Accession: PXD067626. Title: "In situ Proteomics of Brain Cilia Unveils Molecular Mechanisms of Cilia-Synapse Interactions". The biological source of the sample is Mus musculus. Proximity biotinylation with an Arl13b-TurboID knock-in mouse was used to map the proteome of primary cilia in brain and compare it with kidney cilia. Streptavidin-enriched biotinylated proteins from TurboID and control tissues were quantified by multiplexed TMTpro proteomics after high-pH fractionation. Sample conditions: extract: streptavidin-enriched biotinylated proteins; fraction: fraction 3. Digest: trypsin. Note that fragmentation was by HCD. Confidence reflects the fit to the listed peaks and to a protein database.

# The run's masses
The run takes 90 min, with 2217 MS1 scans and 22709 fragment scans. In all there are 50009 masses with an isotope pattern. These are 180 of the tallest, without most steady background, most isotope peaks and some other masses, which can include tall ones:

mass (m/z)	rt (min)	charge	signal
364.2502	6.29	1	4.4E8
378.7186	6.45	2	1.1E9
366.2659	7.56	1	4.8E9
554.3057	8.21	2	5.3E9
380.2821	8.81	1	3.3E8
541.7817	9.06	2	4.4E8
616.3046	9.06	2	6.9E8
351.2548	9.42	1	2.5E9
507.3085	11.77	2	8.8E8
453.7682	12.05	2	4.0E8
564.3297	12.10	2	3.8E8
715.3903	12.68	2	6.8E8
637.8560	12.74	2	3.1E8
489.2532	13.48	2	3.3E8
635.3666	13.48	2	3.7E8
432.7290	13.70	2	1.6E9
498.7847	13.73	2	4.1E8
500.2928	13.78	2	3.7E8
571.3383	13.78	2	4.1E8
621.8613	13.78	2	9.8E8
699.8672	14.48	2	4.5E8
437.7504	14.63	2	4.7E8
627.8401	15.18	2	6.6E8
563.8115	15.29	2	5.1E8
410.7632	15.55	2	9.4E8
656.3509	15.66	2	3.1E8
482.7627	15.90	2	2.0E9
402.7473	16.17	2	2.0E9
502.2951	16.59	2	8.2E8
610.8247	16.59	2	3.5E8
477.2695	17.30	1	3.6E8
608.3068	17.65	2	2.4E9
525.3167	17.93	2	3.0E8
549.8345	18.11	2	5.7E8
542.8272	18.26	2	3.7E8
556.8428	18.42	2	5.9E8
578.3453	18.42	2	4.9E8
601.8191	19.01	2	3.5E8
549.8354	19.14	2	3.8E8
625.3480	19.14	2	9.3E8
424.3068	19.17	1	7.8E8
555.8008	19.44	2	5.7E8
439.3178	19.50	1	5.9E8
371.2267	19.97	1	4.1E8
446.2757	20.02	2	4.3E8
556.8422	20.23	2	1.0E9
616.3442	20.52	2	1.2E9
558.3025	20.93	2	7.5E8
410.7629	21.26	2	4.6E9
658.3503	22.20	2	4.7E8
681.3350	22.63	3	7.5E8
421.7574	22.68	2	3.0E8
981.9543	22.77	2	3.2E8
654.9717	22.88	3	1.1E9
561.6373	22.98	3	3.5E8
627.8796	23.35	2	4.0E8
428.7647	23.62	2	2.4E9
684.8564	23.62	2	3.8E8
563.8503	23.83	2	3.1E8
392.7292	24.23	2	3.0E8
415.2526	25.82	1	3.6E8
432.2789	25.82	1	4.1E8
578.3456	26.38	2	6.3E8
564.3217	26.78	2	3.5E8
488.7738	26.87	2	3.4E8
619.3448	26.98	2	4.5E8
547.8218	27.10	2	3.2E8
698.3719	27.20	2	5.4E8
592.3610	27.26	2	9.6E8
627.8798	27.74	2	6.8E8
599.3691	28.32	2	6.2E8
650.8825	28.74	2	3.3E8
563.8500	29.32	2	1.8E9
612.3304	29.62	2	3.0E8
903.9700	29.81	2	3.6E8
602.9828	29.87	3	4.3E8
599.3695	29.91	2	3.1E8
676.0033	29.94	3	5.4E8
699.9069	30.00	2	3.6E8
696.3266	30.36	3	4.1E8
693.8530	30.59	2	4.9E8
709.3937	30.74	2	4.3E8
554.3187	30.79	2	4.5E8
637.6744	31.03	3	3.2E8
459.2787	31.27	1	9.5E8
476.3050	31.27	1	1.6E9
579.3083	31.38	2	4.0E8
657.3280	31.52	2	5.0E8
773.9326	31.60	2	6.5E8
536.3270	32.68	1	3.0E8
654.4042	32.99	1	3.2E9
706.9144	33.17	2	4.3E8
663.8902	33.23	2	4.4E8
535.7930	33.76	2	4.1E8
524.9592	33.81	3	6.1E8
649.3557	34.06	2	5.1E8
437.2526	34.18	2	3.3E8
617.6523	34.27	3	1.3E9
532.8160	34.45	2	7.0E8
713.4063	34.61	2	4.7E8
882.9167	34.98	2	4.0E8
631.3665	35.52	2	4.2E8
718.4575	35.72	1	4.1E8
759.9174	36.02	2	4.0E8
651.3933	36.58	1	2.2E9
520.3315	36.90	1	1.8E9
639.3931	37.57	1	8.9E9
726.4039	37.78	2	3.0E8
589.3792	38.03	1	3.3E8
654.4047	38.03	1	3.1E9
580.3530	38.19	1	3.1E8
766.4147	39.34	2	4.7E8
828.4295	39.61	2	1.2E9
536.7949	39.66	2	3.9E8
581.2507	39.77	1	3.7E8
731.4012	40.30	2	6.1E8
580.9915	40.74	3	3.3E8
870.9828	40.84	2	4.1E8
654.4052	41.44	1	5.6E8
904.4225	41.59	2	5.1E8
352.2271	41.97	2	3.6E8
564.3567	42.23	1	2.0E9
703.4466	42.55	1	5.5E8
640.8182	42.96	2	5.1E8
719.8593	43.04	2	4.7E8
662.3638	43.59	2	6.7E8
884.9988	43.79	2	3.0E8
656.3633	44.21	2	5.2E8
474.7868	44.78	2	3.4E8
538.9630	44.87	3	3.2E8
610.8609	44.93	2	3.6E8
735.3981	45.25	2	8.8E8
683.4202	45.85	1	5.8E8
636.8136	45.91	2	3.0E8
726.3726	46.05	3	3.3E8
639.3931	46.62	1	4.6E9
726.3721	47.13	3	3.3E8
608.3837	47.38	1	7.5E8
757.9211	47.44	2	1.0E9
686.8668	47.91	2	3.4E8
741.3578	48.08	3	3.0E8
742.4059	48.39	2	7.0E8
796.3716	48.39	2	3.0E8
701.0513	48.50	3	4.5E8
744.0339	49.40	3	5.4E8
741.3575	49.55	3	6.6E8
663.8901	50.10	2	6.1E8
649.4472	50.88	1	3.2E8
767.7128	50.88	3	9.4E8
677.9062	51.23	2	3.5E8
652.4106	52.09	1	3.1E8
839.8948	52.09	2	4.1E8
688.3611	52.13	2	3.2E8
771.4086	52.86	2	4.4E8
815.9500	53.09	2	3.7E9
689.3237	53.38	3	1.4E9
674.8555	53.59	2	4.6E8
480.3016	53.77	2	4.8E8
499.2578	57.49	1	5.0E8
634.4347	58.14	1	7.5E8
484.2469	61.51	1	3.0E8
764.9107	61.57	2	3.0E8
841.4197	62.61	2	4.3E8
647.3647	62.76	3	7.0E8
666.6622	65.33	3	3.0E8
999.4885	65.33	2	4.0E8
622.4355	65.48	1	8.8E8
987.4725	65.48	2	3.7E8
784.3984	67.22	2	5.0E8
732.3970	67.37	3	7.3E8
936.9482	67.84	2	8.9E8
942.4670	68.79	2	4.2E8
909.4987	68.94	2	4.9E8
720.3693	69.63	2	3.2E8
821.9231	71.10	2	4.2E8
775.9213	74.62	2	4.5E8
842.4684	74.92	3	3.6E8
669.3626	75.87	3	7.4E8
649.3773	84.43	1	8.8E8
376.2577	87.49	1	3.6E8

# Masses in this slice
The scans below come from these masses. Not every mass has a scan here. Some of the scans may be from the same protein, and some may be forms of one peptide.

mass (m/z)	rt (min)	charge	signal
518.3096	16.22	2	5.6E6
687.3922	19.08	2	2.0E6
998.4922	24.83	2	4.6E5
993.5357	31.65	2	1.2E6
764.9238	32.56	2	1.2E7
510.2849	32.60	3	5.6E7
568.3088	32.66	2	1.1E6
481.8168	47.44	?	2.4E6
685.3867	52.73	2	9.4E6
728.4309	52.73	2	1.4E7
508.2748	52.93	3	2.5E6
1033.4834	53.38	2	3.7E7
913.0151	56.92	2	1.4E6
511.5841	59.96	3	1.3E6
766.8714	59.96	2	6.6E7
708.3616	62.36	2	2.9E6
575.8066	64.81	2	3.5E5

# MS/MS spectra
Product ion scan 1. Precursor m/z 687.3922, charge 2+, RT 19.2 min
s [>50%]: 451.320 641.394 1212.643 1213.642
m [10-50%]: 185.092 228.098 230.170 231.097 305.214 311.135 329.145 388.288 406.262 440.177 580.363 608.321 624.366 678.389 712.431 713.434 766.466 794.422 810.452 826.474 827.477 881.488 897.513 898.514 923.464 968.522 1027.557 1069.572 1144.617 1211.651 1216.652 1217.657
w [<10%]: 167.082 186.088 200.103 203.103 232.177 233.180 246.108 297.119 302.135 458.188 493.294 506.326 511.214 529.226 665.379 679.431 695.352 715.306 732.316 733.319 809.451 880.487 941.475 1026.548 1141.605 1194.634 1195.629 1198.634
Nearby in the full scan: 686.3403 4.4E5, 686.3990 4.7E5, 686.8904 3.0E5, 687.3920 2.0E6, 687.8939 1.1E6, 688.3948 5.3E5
Peak annotations:
m/z 451.320: y1 +K(+304.21)
m/z 580.363: y2 +E
m/z 679.431: y3 +V
m/z 766.466: y4 +S
m/z 881.488: y5 +N(+0.98)
m/z 968.522: y6 +S
m/z 406.262: b1 +(+304.21)-T
m/z 493.294: b2 +S
m/z 608.321: b3 +N(+0.98)
m/z 695.352: b4 +S
m/z 794.422: b5 +V
m/z 923.464: b6 +E
m/z 678.389: parent-18(2+)
m/z 302.135: internal N(+0.98)SV
m/z 305.214: intact tag
Putative peptide: (+304.21)-TSN(+0.98)SVEK(+304.21) [0.99]
From: Breast carcinoma-amplified sequence 1 homolog (Bcas1, Q80YN3)

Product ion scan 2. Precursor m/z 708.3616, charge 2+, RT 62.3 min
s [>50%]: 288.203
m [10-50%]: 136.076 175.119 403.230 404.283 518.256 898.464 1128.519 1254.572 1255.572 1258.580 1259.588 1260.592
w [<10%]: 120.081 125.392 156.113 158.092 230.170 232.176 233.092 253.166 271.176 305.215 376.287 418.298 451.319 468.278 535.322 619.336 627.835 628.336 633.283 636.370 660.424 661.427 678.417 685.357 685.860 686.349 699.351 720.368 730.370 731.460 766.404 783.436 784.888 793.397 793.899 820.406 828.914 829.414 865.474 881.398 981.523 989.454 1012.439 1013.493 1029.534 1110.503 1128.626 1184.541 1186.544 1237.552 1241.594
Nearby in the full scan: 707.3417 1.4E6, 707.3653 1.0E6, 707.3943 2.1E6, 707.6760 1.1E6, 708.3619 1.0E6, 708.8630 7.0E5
Peak annotations:
m/z 175.119: y1 +R
m/z 288.203: y2 +I
m/z 403.230: y3 +D
m/z 518.256: y4 +D
m/z 633.283: y5 +D
m/z 881.398: y7 +TF
m/z 1012.439: y8 +M
m/z 404.283: b1 +(+304.21)-V
m/z 535.322: b2 +M
m/z 636.370: b3 +T
m/z 783.436: b4 +F
m/z 898.464: b5 +D
m/z 1013.493: b6 +D
m/z 1128.519: b7 +D
m/z 1241.594: b8 +I
m/z 158.092: y1-17
m/z 271.176: y2-17
m/z 1110.503: b7-18
m/z 376.287: a1
m/z 699.351: parent-18(2+)
m/z 120.081: F immonium
m/z 305.215: intact tag
Putative peptide: (+304.21)-VMTFDDDIR [0.99]
From: Armadillo repeat-containing protein 6 (Armc6, Q8BNU0)

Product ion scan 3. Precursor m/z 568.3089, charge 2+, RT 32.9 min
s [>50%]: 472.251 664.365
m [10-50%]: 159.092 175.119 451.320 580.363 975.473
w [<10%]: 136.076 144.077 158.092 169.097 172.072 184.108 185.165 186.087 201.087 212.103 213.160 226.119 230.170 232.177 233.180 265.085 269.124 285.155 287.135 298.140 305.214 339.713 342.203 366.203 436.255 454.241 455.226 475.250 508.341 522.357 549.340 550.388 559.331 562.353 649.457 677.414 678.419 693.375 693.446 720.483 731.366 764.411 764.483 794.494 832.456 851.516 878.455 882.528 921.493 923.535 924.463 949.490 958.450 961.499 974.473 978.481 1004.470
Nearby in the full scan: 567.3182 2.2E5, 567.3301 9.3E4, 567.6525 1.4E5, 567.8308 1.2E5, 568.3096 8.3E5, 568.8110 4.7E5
Peak annotations:
m/z 175.119: y1 +R
m/z 472.251: y4 +PAE
m/z 436.255: b1 +(+304.21)-M
m/z 549.340: b2 +L
m/z 664.365: b3 +D
m/z 832.456: b5 +PA
m/z 961.499: b6 +E
m/z 158.092: y1-17
m/z 287.135: y2-17
m/z 454.241: y4-18
m/z 455.226: y4-17
m/z 169.097: internal PA
m/z 201.087: internal AE
m/z 298.140: internal PAE
m/z 305.214: intact tag
Putative peptide: (+304.21)-MLDPAER [0.95]
From: Peripheral plasma membrane protein CASK (Cask, O70589)

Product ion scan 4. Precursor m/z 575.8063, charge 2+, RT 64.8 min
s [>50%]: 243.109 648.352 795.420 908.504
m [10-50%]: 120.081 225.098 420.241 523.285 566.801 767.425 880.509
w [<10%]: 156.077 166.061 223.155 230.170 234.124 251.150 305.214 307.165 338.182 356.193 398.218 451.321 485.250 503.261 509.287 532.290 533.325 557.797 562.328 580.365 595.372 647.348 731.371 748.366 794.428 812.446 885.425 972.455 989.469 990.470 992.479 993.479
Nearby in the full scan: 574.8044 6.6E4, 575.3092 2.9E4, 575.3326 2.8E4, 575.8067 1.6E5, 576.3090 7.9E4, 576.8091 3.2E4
Peak annotations:
m/z 243.109: y2 +HS
m/z 356.193: y3 +L
m/z 503.261: y4 +F
m/z 731.371: y6 +LD
m/z 420.241: b1 +(+304.21)-D
m/z 533.325: b2 +L
m/z 648.352: b3 +D
m/z 795.420: b4 +F
m/z 908.504: b5 +L
m/z 523.285: b6(2+) +H
m/z 225.098: y2-18
m/z 338.182: y3-18
m/z 485.250: y4-18
m/z 767.425: a4
m/z 880.509: a5
m/z 566.801: parent-18(2+)
m/z 223.155: internal LH-28
m/z 251.150: internal LH
m/z 398.218: internal FLH
m/z 120.081: F immonium
m/z 305.214: intact tag
Putative peptide: (+304.21)-DLDFLHS [0.99]
From: Peripheral plasma membrane protein CASK (Cask, O70589)

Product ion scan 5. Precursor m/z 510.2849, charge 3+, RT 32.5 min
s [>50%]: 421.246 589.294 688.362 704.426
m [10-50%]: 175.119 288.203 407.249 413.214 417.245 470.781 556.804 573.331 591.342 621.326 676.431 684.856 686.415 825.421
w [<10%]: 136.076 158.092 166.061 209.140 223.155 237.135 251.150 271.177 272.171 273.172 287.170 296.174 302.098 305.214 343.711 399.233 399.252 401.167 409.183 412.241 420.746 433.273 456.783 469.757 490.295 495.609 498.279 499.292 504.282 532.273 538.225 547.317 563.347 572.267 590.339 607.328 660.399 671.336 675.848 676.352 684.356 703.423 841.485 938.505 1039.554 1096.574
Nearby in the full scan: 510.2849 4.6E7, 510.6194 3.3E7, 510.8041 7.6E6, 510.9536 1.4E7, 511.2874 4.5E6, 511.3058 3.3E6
Peak annotations:
m/z 175.119: y1 +R
m/z 288.203: y2 +I
m/z 417.245: y3 +E
m/z 532.273: y4 +D
m/z 589.294: y5 +G
m/z 688.362: y6 +V
m/z 825.421: y7 +H
m/z 413.214: y7(2+)
m/z 938.505: y8 +L
m/z 469.757: y8(2+)
m/z 1039.554: y9 +T
m/z 1096.574: y10 +G
m/z 433.273: b1 +(+304.21)-Q
m/z 490.295: b2 +G
m/z 591.342: b3 +T
m/z 704.426: b4 +L
m/z 841.485: b5 +H
m/z 421.246: b5(2+)
m/z 470.781: b6(2+) +V
m/z 499.292: b7(2+) +G
m/z 556.804: b8(2+) +D
m/z 621.326: b9(2+) +E
m/z 158.092: y1-17
m/z 271.177: y2-17
m/z 399.233: y3-18
m/z 572.267: y5-17
m/z 671.336: y6-17
m/z 573.331: b3-18
m/z 686.415: b4-18
m/z 412.241: b5-18(2+)
m/z 563.347: a3
m/z 676.431: a4
m/z 504.282: parent-18(3+)
m/z 209.140: internal HV-28
m/z 223.155: internal LH-28
m/z 237.135: internal HV
m/z 251.150: internal LH
m/z 302.098: internal GDE
m/z 401.167: internal VGDE
m/z 409.183: internal HVGD
m/z 305.214: intact tag
Putative peptide: (+304.21)-QGTLHVGDEIR [0.99]
From: Peripheral plasma membrane protein CASK (Cask, O70589)

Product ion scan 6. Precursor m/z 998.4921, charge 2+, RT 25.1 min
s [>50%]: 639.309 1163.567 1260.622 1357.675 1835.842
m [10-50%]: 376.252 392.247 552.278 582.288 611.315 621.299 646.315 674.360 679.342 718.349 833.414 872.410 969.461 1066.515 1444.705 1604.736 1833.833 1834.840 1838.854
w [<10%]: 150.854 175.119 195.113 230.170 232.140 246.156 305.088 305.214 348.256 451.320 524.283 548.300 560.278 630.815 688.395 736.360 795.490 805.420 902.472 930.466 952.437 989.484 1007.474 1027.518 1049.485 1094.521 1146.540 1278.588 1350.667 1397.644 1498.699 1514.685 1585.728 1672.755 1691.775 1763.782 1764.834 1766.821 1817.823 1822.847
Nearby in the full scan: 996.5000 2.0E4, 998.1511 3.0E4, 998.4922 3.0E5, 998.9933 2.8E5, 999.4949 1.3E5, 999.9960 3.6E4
Peak annotations:
m/z 175.119: y1 +R
m/z 232.140: y2 +G
m/z 646.315: y6
m/z 872.410: y8 +PE
m/z 969.461: y9 +P
m/z 1066.515: y10 +P
m/z 1163.567: y11 +P
m/z 582.288: y11(2+)
m/z 1260.622: y12 +P
m/z 630.815: y12(2+)
m/z 1357.675: y13 +P
m/z 679.342: y13(2+)
m/z 1444.705: y14 +S
m/z 1604.736: y15 +C(+57.02)
m/z 392.247: b1 +(+304.21)-S
m/z 552.278: b2 +C(+57.02)
m/z 639.309: b3 +S
m/z 736.360: b4 +P
m/z 833.414: b5 +P
m/z 930.466: b6 +P
m/z 1027.518: b7 +P
m/z 1350.667: b10 +PPE
m/z 1764.834: b14
m/z 952.437: y9-17
m/z 1049.485: y10-17
m/z 1146.540: y11-17
m/z 621.299: b3-18
m/z 718.349: b4-18
m/z 524.283: a2
m/z 611.315: a3
m/z 805.420: a5
m/z 902.472: a6
m/z 989.484: parent-18(2+)
m/z 195.113: internal PP
m/z 305.214: intact tag
Putative peptide: (+304.21)-SC(+57.02)SPPPPPPEPTSEGR [0.99]
From: Breast carcinoma-amplified sequence 1 homolog (Bcas1, Q80YN3)

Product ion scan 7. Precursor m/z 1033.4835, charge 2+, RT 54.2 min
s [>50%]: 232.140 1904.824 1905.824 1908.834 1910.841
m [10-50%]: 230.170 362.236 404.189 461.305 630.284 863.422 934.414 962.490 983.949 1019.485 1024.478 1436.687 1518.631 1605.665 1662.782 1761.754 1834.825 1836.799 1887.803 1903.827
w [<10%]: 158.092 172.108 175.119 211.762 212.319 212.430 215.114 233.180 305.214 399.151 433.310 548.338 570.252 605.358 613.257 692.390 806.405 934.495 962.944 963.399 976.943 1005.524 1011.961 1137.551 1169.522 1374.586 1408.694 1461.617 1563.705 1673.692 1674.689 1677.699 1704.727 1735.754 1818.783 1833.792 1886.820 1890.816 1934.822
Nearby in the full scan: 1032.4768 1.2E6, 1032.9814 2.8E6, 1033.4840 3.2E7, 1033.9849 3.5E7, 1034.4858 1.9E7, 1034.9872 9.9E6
Peak annotations: nothing assigned
Putative peptide: none found

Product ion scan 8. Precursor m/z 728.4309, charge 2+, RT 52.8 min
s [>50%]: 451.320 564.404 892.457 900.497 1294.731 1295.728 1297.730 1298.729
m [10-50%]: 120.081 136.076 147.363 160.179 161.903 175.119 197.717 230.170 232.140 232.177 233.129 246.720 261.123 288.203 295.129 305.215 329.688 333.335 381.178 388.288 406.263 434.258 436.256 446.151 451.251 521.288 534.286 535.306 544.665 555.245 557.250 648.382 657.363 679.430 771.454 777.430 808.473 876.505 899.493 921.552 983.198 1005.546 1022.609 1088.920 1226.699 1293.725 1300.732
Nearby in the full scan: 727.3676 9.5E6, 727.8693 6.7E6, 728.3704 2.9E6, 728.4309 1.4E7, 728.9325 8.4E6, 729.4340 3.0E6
Peak annotations:
m/z 451.320: y1 +K(+304.21)
m/z 564.404: y2 +L
m/z 679.430: y3 +D
m/z 808.473: y4 +E
m/z 921.552: y5 +L
m/z 1022.609: y6 +T
m/z 434.258: b1 +(+304.21)-E
m/z 535.306: b2 +T
m/z 648.382: b3 +L
m/z 777.430: b4 +E
m/z 892.457: b5 +D
m/z 1005.546: b6 +L
m/z 406.263: a1
m/z 305.215: intact tag
Putative peptide: (+304.21)-ETLEDLK(+304.21) [0.99]
From: V-type proton ATPase subunit d 1 (Atp6v0d1, P51863) (or a close relative)

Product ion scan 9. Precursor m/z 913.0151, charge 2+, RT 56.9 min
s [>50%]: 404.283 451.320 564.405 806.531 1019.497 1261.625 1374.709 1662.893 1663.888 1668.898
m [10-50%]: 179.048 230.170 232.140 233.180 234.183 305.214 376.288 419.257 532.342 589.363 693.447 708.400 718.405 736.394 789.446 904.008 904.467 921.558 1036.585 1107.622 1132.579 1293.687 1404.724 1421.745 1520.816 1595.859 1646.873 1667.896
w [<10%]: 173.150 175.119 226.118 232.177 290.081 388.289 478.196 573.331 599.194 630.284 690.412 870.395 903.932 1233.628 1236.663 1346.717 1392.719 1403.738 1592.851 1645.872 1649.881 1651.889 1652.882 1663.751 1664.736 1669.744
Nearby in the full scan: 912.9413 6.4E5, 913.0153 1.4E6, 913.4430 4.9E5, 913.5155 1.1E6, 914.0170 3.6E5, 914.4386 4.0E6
Peak annotations:
m/z 451.320: y1 +K(+304.21)
m/z 564.405: y2 +I
m/z 693.447: y3 +E
m/z 806.531: y4 +L
m/z 921.558: y5 +D
m/z 1036.585: y6 +D
m/z 1107.622: y7 +A
m/z 1236.663: y8 +E
m/z 1293.687: y9 +G
m/z 1421.745: y10 +Q
m/z 404.283: b1 +(+304.21)-V
m/z 532.342: b2 +Q
m/z 589.363: b3 +G
m/z 718.405: b4 +E
m/z 789.446: b5 +A
m/z 904.467: b6 +D
m/z 1019.497: b7 +D
m/z 1132.579: b8 +L
m/z 1261.625: b9 +E
m/z 1374.709: b10 +I
m/z 1403.738: y10-18
m/z 1404.724: y10-17
m/z 376.288: a1
m/z 690.412: a4
m/z 1233.628: a9
m/z 1346.717: a10
m/z 904.008: parent-18(2+)
m/z 305.214: intact tag
Putative peptide: (+304.21)-VQGEADDLEIK(+304.21) [0.99]
From: A-kinase anchor protein 5 (Akap5, D3YVF0)

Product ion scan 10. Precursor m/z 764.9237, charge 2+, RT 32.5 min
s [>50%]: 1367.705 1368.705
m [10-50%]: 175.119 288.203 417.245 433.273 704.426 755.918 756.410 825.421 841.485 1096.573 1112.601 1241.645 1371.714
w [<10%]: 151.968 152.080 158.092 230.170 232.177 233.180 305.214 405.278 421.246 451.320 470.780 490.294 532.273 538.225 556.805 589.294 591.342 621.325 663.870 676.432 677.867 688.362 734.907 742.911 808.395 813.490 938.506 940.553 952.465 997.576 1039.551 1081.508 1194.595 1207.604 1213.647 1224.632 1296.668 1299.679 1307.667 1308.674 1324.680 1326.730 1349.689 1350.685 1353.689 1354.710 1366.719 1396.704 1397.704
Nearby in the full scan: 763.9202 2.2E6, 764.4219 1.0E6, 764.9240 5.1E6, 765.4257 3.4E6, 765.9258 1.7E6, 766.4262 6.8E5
The same neutral mass as scan 5, at another charge and at about the same time. Shared peaks include scan 5's y3, y4, y5, y6, y7, y8, y9 and y10.
Peak annotations:
m/z 175.119: y1 +R
m/z 288.203: y2 +I
m/z 417.245: y3 +E
m/z 532.273: y4 +D
m/z 589.294: y5 +G
m/z 688.362: y6 +V
m/z 825.421: y7 +H
m/z 938.506: y8 +L
m/z 1039.551: y9 +T
m/z 1096.573: y10 +G
m/z 433.273: b1 +(+304.21)-Q
m/z 490.294: b2 +G
m/z 591.342: b3 +T
m/z 704.426: b4 +L
m/z 841.485: b5 +H
m/z 421.246: b5(2+)
m/z 940.553: b6 +V
m/z 470.780: b6(2+)
m/z 997.576: b7 +G
m/z 1112.601: b8 +D
m/z 556.805: b8(2+)
m/z 1241.645: b9 +E
m/z 621.325: b9(2+)
m/z 677.867: b10(2+) +I
m/z 158.092: y1-17
m/z 808.395: y7-17
m/z 405.278: a1
m/z 676.432: a4
m/z 813.490: a5
m/z 1213.647: a9
m/z 755.918: parent-18(2+)
m/z 756.410: parent-17(2+)
m/z 305.214: intact tag
Putative peptide: (+304.21)-QGTLHVGDEIR [0.99]
From: Peripheral plasma membrane protein CASK (Cask, O70589)

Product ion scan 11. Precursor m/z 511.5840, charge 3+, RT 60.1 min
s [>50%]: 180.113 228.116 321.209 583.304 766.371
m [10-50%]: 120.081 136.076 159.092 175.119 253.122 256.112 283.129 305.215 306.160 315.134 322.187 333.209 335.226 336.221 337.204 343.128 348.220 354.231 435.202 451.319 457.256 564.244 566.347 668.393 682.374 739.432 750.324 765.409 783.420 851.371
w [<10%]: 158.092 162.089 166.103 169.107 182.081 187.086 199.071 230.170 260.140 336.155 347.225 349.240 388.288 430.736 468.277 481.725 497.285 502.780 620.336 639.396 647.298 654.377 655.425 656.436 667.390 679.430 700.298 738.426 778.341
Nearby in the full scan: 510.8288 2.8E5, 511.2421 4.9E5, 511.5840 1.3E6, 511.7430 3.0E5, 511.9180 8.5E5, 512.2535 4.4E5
Peak annotations:
m/z 175.119: y1 +R
m/z 306.160: y2 +M
m/z 435.202: y3 +E
m/z 564.244: y4 +E
m/z 750.324: y5 +W
m/z 851.371: y6 +T
m/z 468.277: b1 +(+304.21)-Y
m/z 583.304: b2 +D
m/z 682.374: b3 +V
m/z 783.420: b4 +T
m/z 158.092: y1-17
m/z 765.409: b4-18
m/z 654.377: a3
m/z 136.076: Y immonium
m/z 159.092: W immonium
m/z 305.215: intact tag
Putative peptide: (+304.21)-YDVTWEEMR [0.99]
From: ER membrane protein complex subunit 2 (Emc2, Q9CRD2)

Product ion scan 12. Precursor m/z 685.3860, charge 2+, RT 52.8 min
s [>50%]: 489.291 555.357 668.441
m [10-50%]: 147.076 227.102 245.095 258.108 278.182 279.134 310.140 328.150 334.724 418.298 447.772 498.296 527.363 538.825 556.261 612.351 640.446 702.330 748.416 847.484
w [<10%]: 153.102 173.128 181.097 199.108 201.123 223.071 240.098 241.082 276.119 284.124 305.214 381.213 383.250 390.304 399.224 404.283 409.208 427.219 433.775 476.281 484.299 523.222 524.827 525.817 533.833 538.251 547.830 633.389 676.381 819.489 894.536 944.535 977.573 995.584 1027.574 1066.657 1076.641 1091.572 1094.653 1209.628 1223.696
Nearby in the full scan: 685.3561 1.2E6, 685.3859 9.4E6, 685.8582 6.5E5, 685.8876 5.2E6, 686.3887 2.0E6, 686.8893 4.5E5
Peak annotations:
m/z 147.076: y1 +Q
m/z 276.119: y2 +E
m/z 702.330: y6
m/z 418.298: b1 +(+304.21)-I
m/z 555.357: b2 +H
m/z 668.441: b3 +L
m/z 383.250: b4(2+) +P
m/z 894.536: b5 +E
m/z 447.772: b5(2+)
m/z 995.584: b6 +T
m/z 498.296: b6(2+)
m/z 1094.653: b7 +V
m/z 547.830: b7(2+)
m/z 1223.696: b8 +E
m/z 612.351: b8(2+)
m/z 258.108: y2-18
m/z 977.573: b6-18
m/z 489.291: b6-18(2+)
m/z 1076.641: b7-18
m/z 538.825: b7-18(2+)
m/z 390.304: a1
m/z 527.363: a2
m/z 640.446: a3
m/z 1066.657: a7
m/z 676.381: parent-18(2+)
m/z 173.128: internal TV-28
m/z 199.108: internal PE-28
m/z 201.123: internal TV
m/z 227.102: internal PE
m/z 310.140: internal PET-18
m/z 328.150: internal PET
m/z 427.219: internal PETV
m/z 556.261: internal PETVE
m/z 305.214: intact tag
Putative peptide: (+304.21)-IHLPETVEQ [0.99]
From: Peripheral plasma membrane protein CASK (Cask, O70589)

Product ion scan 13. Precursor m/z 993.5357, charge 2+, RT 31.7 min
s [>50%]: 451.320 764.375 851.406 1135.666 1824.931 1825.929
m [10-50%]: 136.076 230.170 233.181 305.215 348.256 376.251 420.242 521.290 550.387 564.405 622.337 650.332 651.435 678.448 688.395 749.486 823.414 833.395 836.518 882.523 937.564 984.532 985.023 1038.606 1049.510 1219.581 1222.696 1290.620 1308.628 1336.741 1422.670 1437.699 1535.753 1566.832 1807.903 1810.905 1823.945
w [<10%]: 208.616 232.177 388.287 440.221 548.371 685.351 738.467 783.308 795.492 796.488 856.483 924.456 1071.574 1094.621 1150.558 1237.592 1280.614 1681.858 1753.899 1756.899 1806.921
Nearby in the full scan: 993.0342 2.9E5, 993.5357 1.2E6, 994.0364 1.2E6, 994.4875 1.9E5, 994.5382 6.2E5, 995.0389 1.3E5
Peak annotations:
m/z 451.320: y1 +K(+304.21)
m/z 564.405: y2 +L
m/z 678.448: y3 +N
m/z 749.486: y4 +A
m/z 836.518: y5 +S
m/z 937.564: y6 +T
m/z 1038.606: y7 +T
m/z 1135.666: y8 +P
m/z 1222.696: y9 +S
m/z 1336.741: y10 +N
m/z 1566.832: y12 +TE
m/z 420.242: b1 +(+304.21)-D
m/z 521.290: b2 +T
m/z 650.332: b3 +E
m/z 764.375: b4 +N
m/z 851.406: b5 +S
m/z 1049.510: b7 +PT
m/z 1150.558: b8 +T
m/z 1237.592: b9 +S
m/z 1308.628: b10 +A
m/z 1422.670: b11 +N
m/z 1535.753: b12 +L
m/z 833.395: b5-18
m/z 1219.581: b9-18
m/z 1290.620: b10-18
m/z 622.337: a3
m/z 823.414: a5
m/z 984.532: parent-18(2+)
m/z 985.023: parent-17(2+)
m/z 305.215: intact tag
Putative peptide: (+304.21)-DTENSPTTSANLK(+304.21) [0.99]
From: Breast carcinoma-amplified sequence 1 homolog (Bcas1, Q80YN3)

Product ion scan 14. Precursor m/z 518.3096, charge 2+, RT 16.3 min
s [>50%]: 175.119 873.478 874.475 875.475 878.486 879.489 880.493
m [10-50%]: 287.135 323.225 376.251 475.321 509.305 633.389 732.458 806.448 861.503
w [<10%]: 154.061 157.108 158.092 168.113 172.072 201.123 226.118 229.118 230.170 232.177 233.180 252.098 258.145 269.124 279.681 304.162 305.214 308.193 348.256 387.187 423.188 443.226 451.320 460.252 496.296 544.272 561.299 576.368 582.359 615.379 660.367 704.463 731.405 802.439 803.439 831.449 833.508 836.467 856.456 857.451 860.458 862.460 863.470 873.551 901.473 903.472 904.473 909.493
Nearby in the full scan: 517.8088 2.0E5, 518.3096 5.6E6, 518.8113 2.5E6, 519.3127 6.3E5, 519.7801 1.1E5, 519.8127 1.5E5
Peak annotations:
m/z 175.119: y1 +R
m/z 304.162: y2 +E
m/z 460.252: y4 +GV
m/z 561.299: y5 +T
m/z 660.367: y6 +V
m/z 376.251: b1 +(+304.21)-A
m/z 475.321: b2 +V
m/z 576.368: b3 +T
m/z 633.389: b4 +G
m/z 732.458: b5 +V
m/z 861.503: b6 +E
m/z 157.108: y1-18
m/z 158.092: y1-17
m/z 287.135: y2-17
m/z 443.226: y4-17
m/z 544.272: y5-17
m/z 615.379: b4-18
m/z 348.256: a1
m/z 704.463: a5
m/z 833.508: a6
m/z 509.305: parent-18(2+)
m/z 258.145: internal VTG
m/z 387.187: internal TGVE
m/z 305.214: intact tag
Putative peptide: (+304.21)-AVTGVER [0.99]
From: Gamma-aminobutyric acid receptor subunit beta-3 (Gabrb3, P63080)

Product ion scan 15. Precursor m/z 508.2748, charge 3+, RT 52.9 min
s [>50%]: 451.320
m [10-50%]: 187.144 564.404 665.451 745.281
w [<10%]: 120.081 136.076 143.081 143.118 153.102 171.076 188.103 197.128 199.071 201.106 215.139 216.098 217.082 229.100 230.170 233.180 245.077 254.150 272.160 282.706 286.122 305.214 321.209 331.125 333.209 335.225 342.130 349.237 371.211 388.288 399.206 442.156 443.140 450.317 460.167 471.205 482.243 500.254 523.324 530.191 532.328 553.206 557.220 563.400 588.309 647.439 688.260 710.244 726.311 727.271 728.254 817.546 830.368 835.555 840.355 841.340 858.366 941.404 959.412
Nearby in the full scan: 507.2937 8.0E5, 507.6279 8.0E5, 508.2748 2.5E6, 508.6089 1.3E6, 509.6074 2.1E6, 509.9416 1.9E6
Peak annotations:
m/z 451.320: y1 +K(+304.21)
m/z 564.404: y2 +L
m/z 282.706: y2(2+)
m/z 665.451: y3 +T
m/z 835.555: y5 +GI
m/z 532.328: y7(2+) +PM
m/z 216.098: b2 +NT
m/z 331.125: b3 +D
m/z 460.167: b4 +E
m/z 557.220: b5 +P
m/z 688.260: b6 +M
m/z 745.281: b7 +G
m/z 858.366: b8 +I
m/z 959.412: b9 +T
m/z 647.439: y3-18
m/z 817.546: y5-18
m/z 523.324: y7-18(2+)
m/z 199.071: b2-17
m/z 442.156: b4-18
m/z 443.140: b4-17
m/z 727.271: b7-18
m/z 728.254: b7-17
m/z 840.355: b8-18
m/z 841.340: b8-17
m/z 941.404: b9-18
m/z 188.103: a2
m/z 830.368: a8
m/z 187.144: internal IT-28
m/z 197.128: internal IT-18
m/z 201.106: internal PM-28
m/z 215.139: internal IT
m/z 217.082: internal TD
m/z 229.100: internal PM
m/z 245.077: internal DE
m/z 254.150: internal GIT-18
m/z 272.160: internal GIT
m/z 286.122: internal PMG
m/z 342.130: internal DEP
m/z 399.206: internal PMGI
m/z 500.254: internal PMGIT
m/z 305.214: intact tag
Putative peptide: NTDEPMGITLK(+304.21) [0.99]
From: Peripheral plasma membrane protein CASK (Cask, O70589)

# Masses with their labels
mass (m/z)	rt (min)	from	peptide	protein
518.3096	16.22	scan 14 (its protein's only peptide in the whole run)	(+304.21)-AVTGVER	Gabrb3 (rests on one peptide)
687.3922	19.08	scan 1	(+304.21)-TSN(+0.98)SVEK(+304.21)	Bcas1
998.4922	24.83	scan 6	(+304.21)-SC(+57.02)SPPPPPPEPTSEGR	Bcas1
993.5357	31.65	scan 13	(+304.21)-DTENSPTTSANLK(+304.21)	Bcas1
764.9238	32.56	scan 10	(+304.21)-QGTLHVGDEIR	Cask
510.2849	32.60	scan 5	(+304.21)-QGTLHVGDEIR	Cask
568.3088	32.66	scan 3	(+304.21)-MLDPAER	Cask
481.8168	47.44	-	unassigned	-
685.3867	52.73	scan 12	(+304.21)-IHLPETVEQ	Cask
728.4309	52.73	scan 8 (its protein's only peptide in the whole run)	(+304.21)-ETLEDLK(+304.21)	Atp6v0d1 (or a close relative) (rests on one peptide)
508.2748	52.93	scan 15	NTDEPMGITLK(+304.21)	Cask
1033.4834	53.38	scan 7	unassigned	-
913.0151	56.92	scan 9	(+304.21)-VQGEADDLEIK(+304.21)	Akap5
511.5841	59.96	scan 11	(+304.21)-YDVTWEEMR	Emc2
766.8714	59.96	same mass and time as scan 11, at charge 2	(+304.21)-YDVTWEEMR	Emc2
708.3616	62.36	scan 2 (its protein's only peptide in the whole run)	(+304.21)-VMTFDDDIR	Armc6 (rests on one peptide)
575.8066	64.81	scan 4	(+304.21)-DLDFLHS	Cask

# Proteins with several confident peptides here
- Scans 1, 6 and 13: 3 peptides of Breast carcinoma-amplified sequence 1 homolog (Bcas1, Q80YN3). These scans cover residues 356-368, 388-403 and 516-522 of its 633 residues.
- Scans 3, 4, 5, 10, 12 and 15: 5 peptides of Peripheral plasma membrane protein CASK (Cask, O70589). These scans cover residues 258-264, 286-294, 367-373, 496-506 and 527-537 of its 926 residues.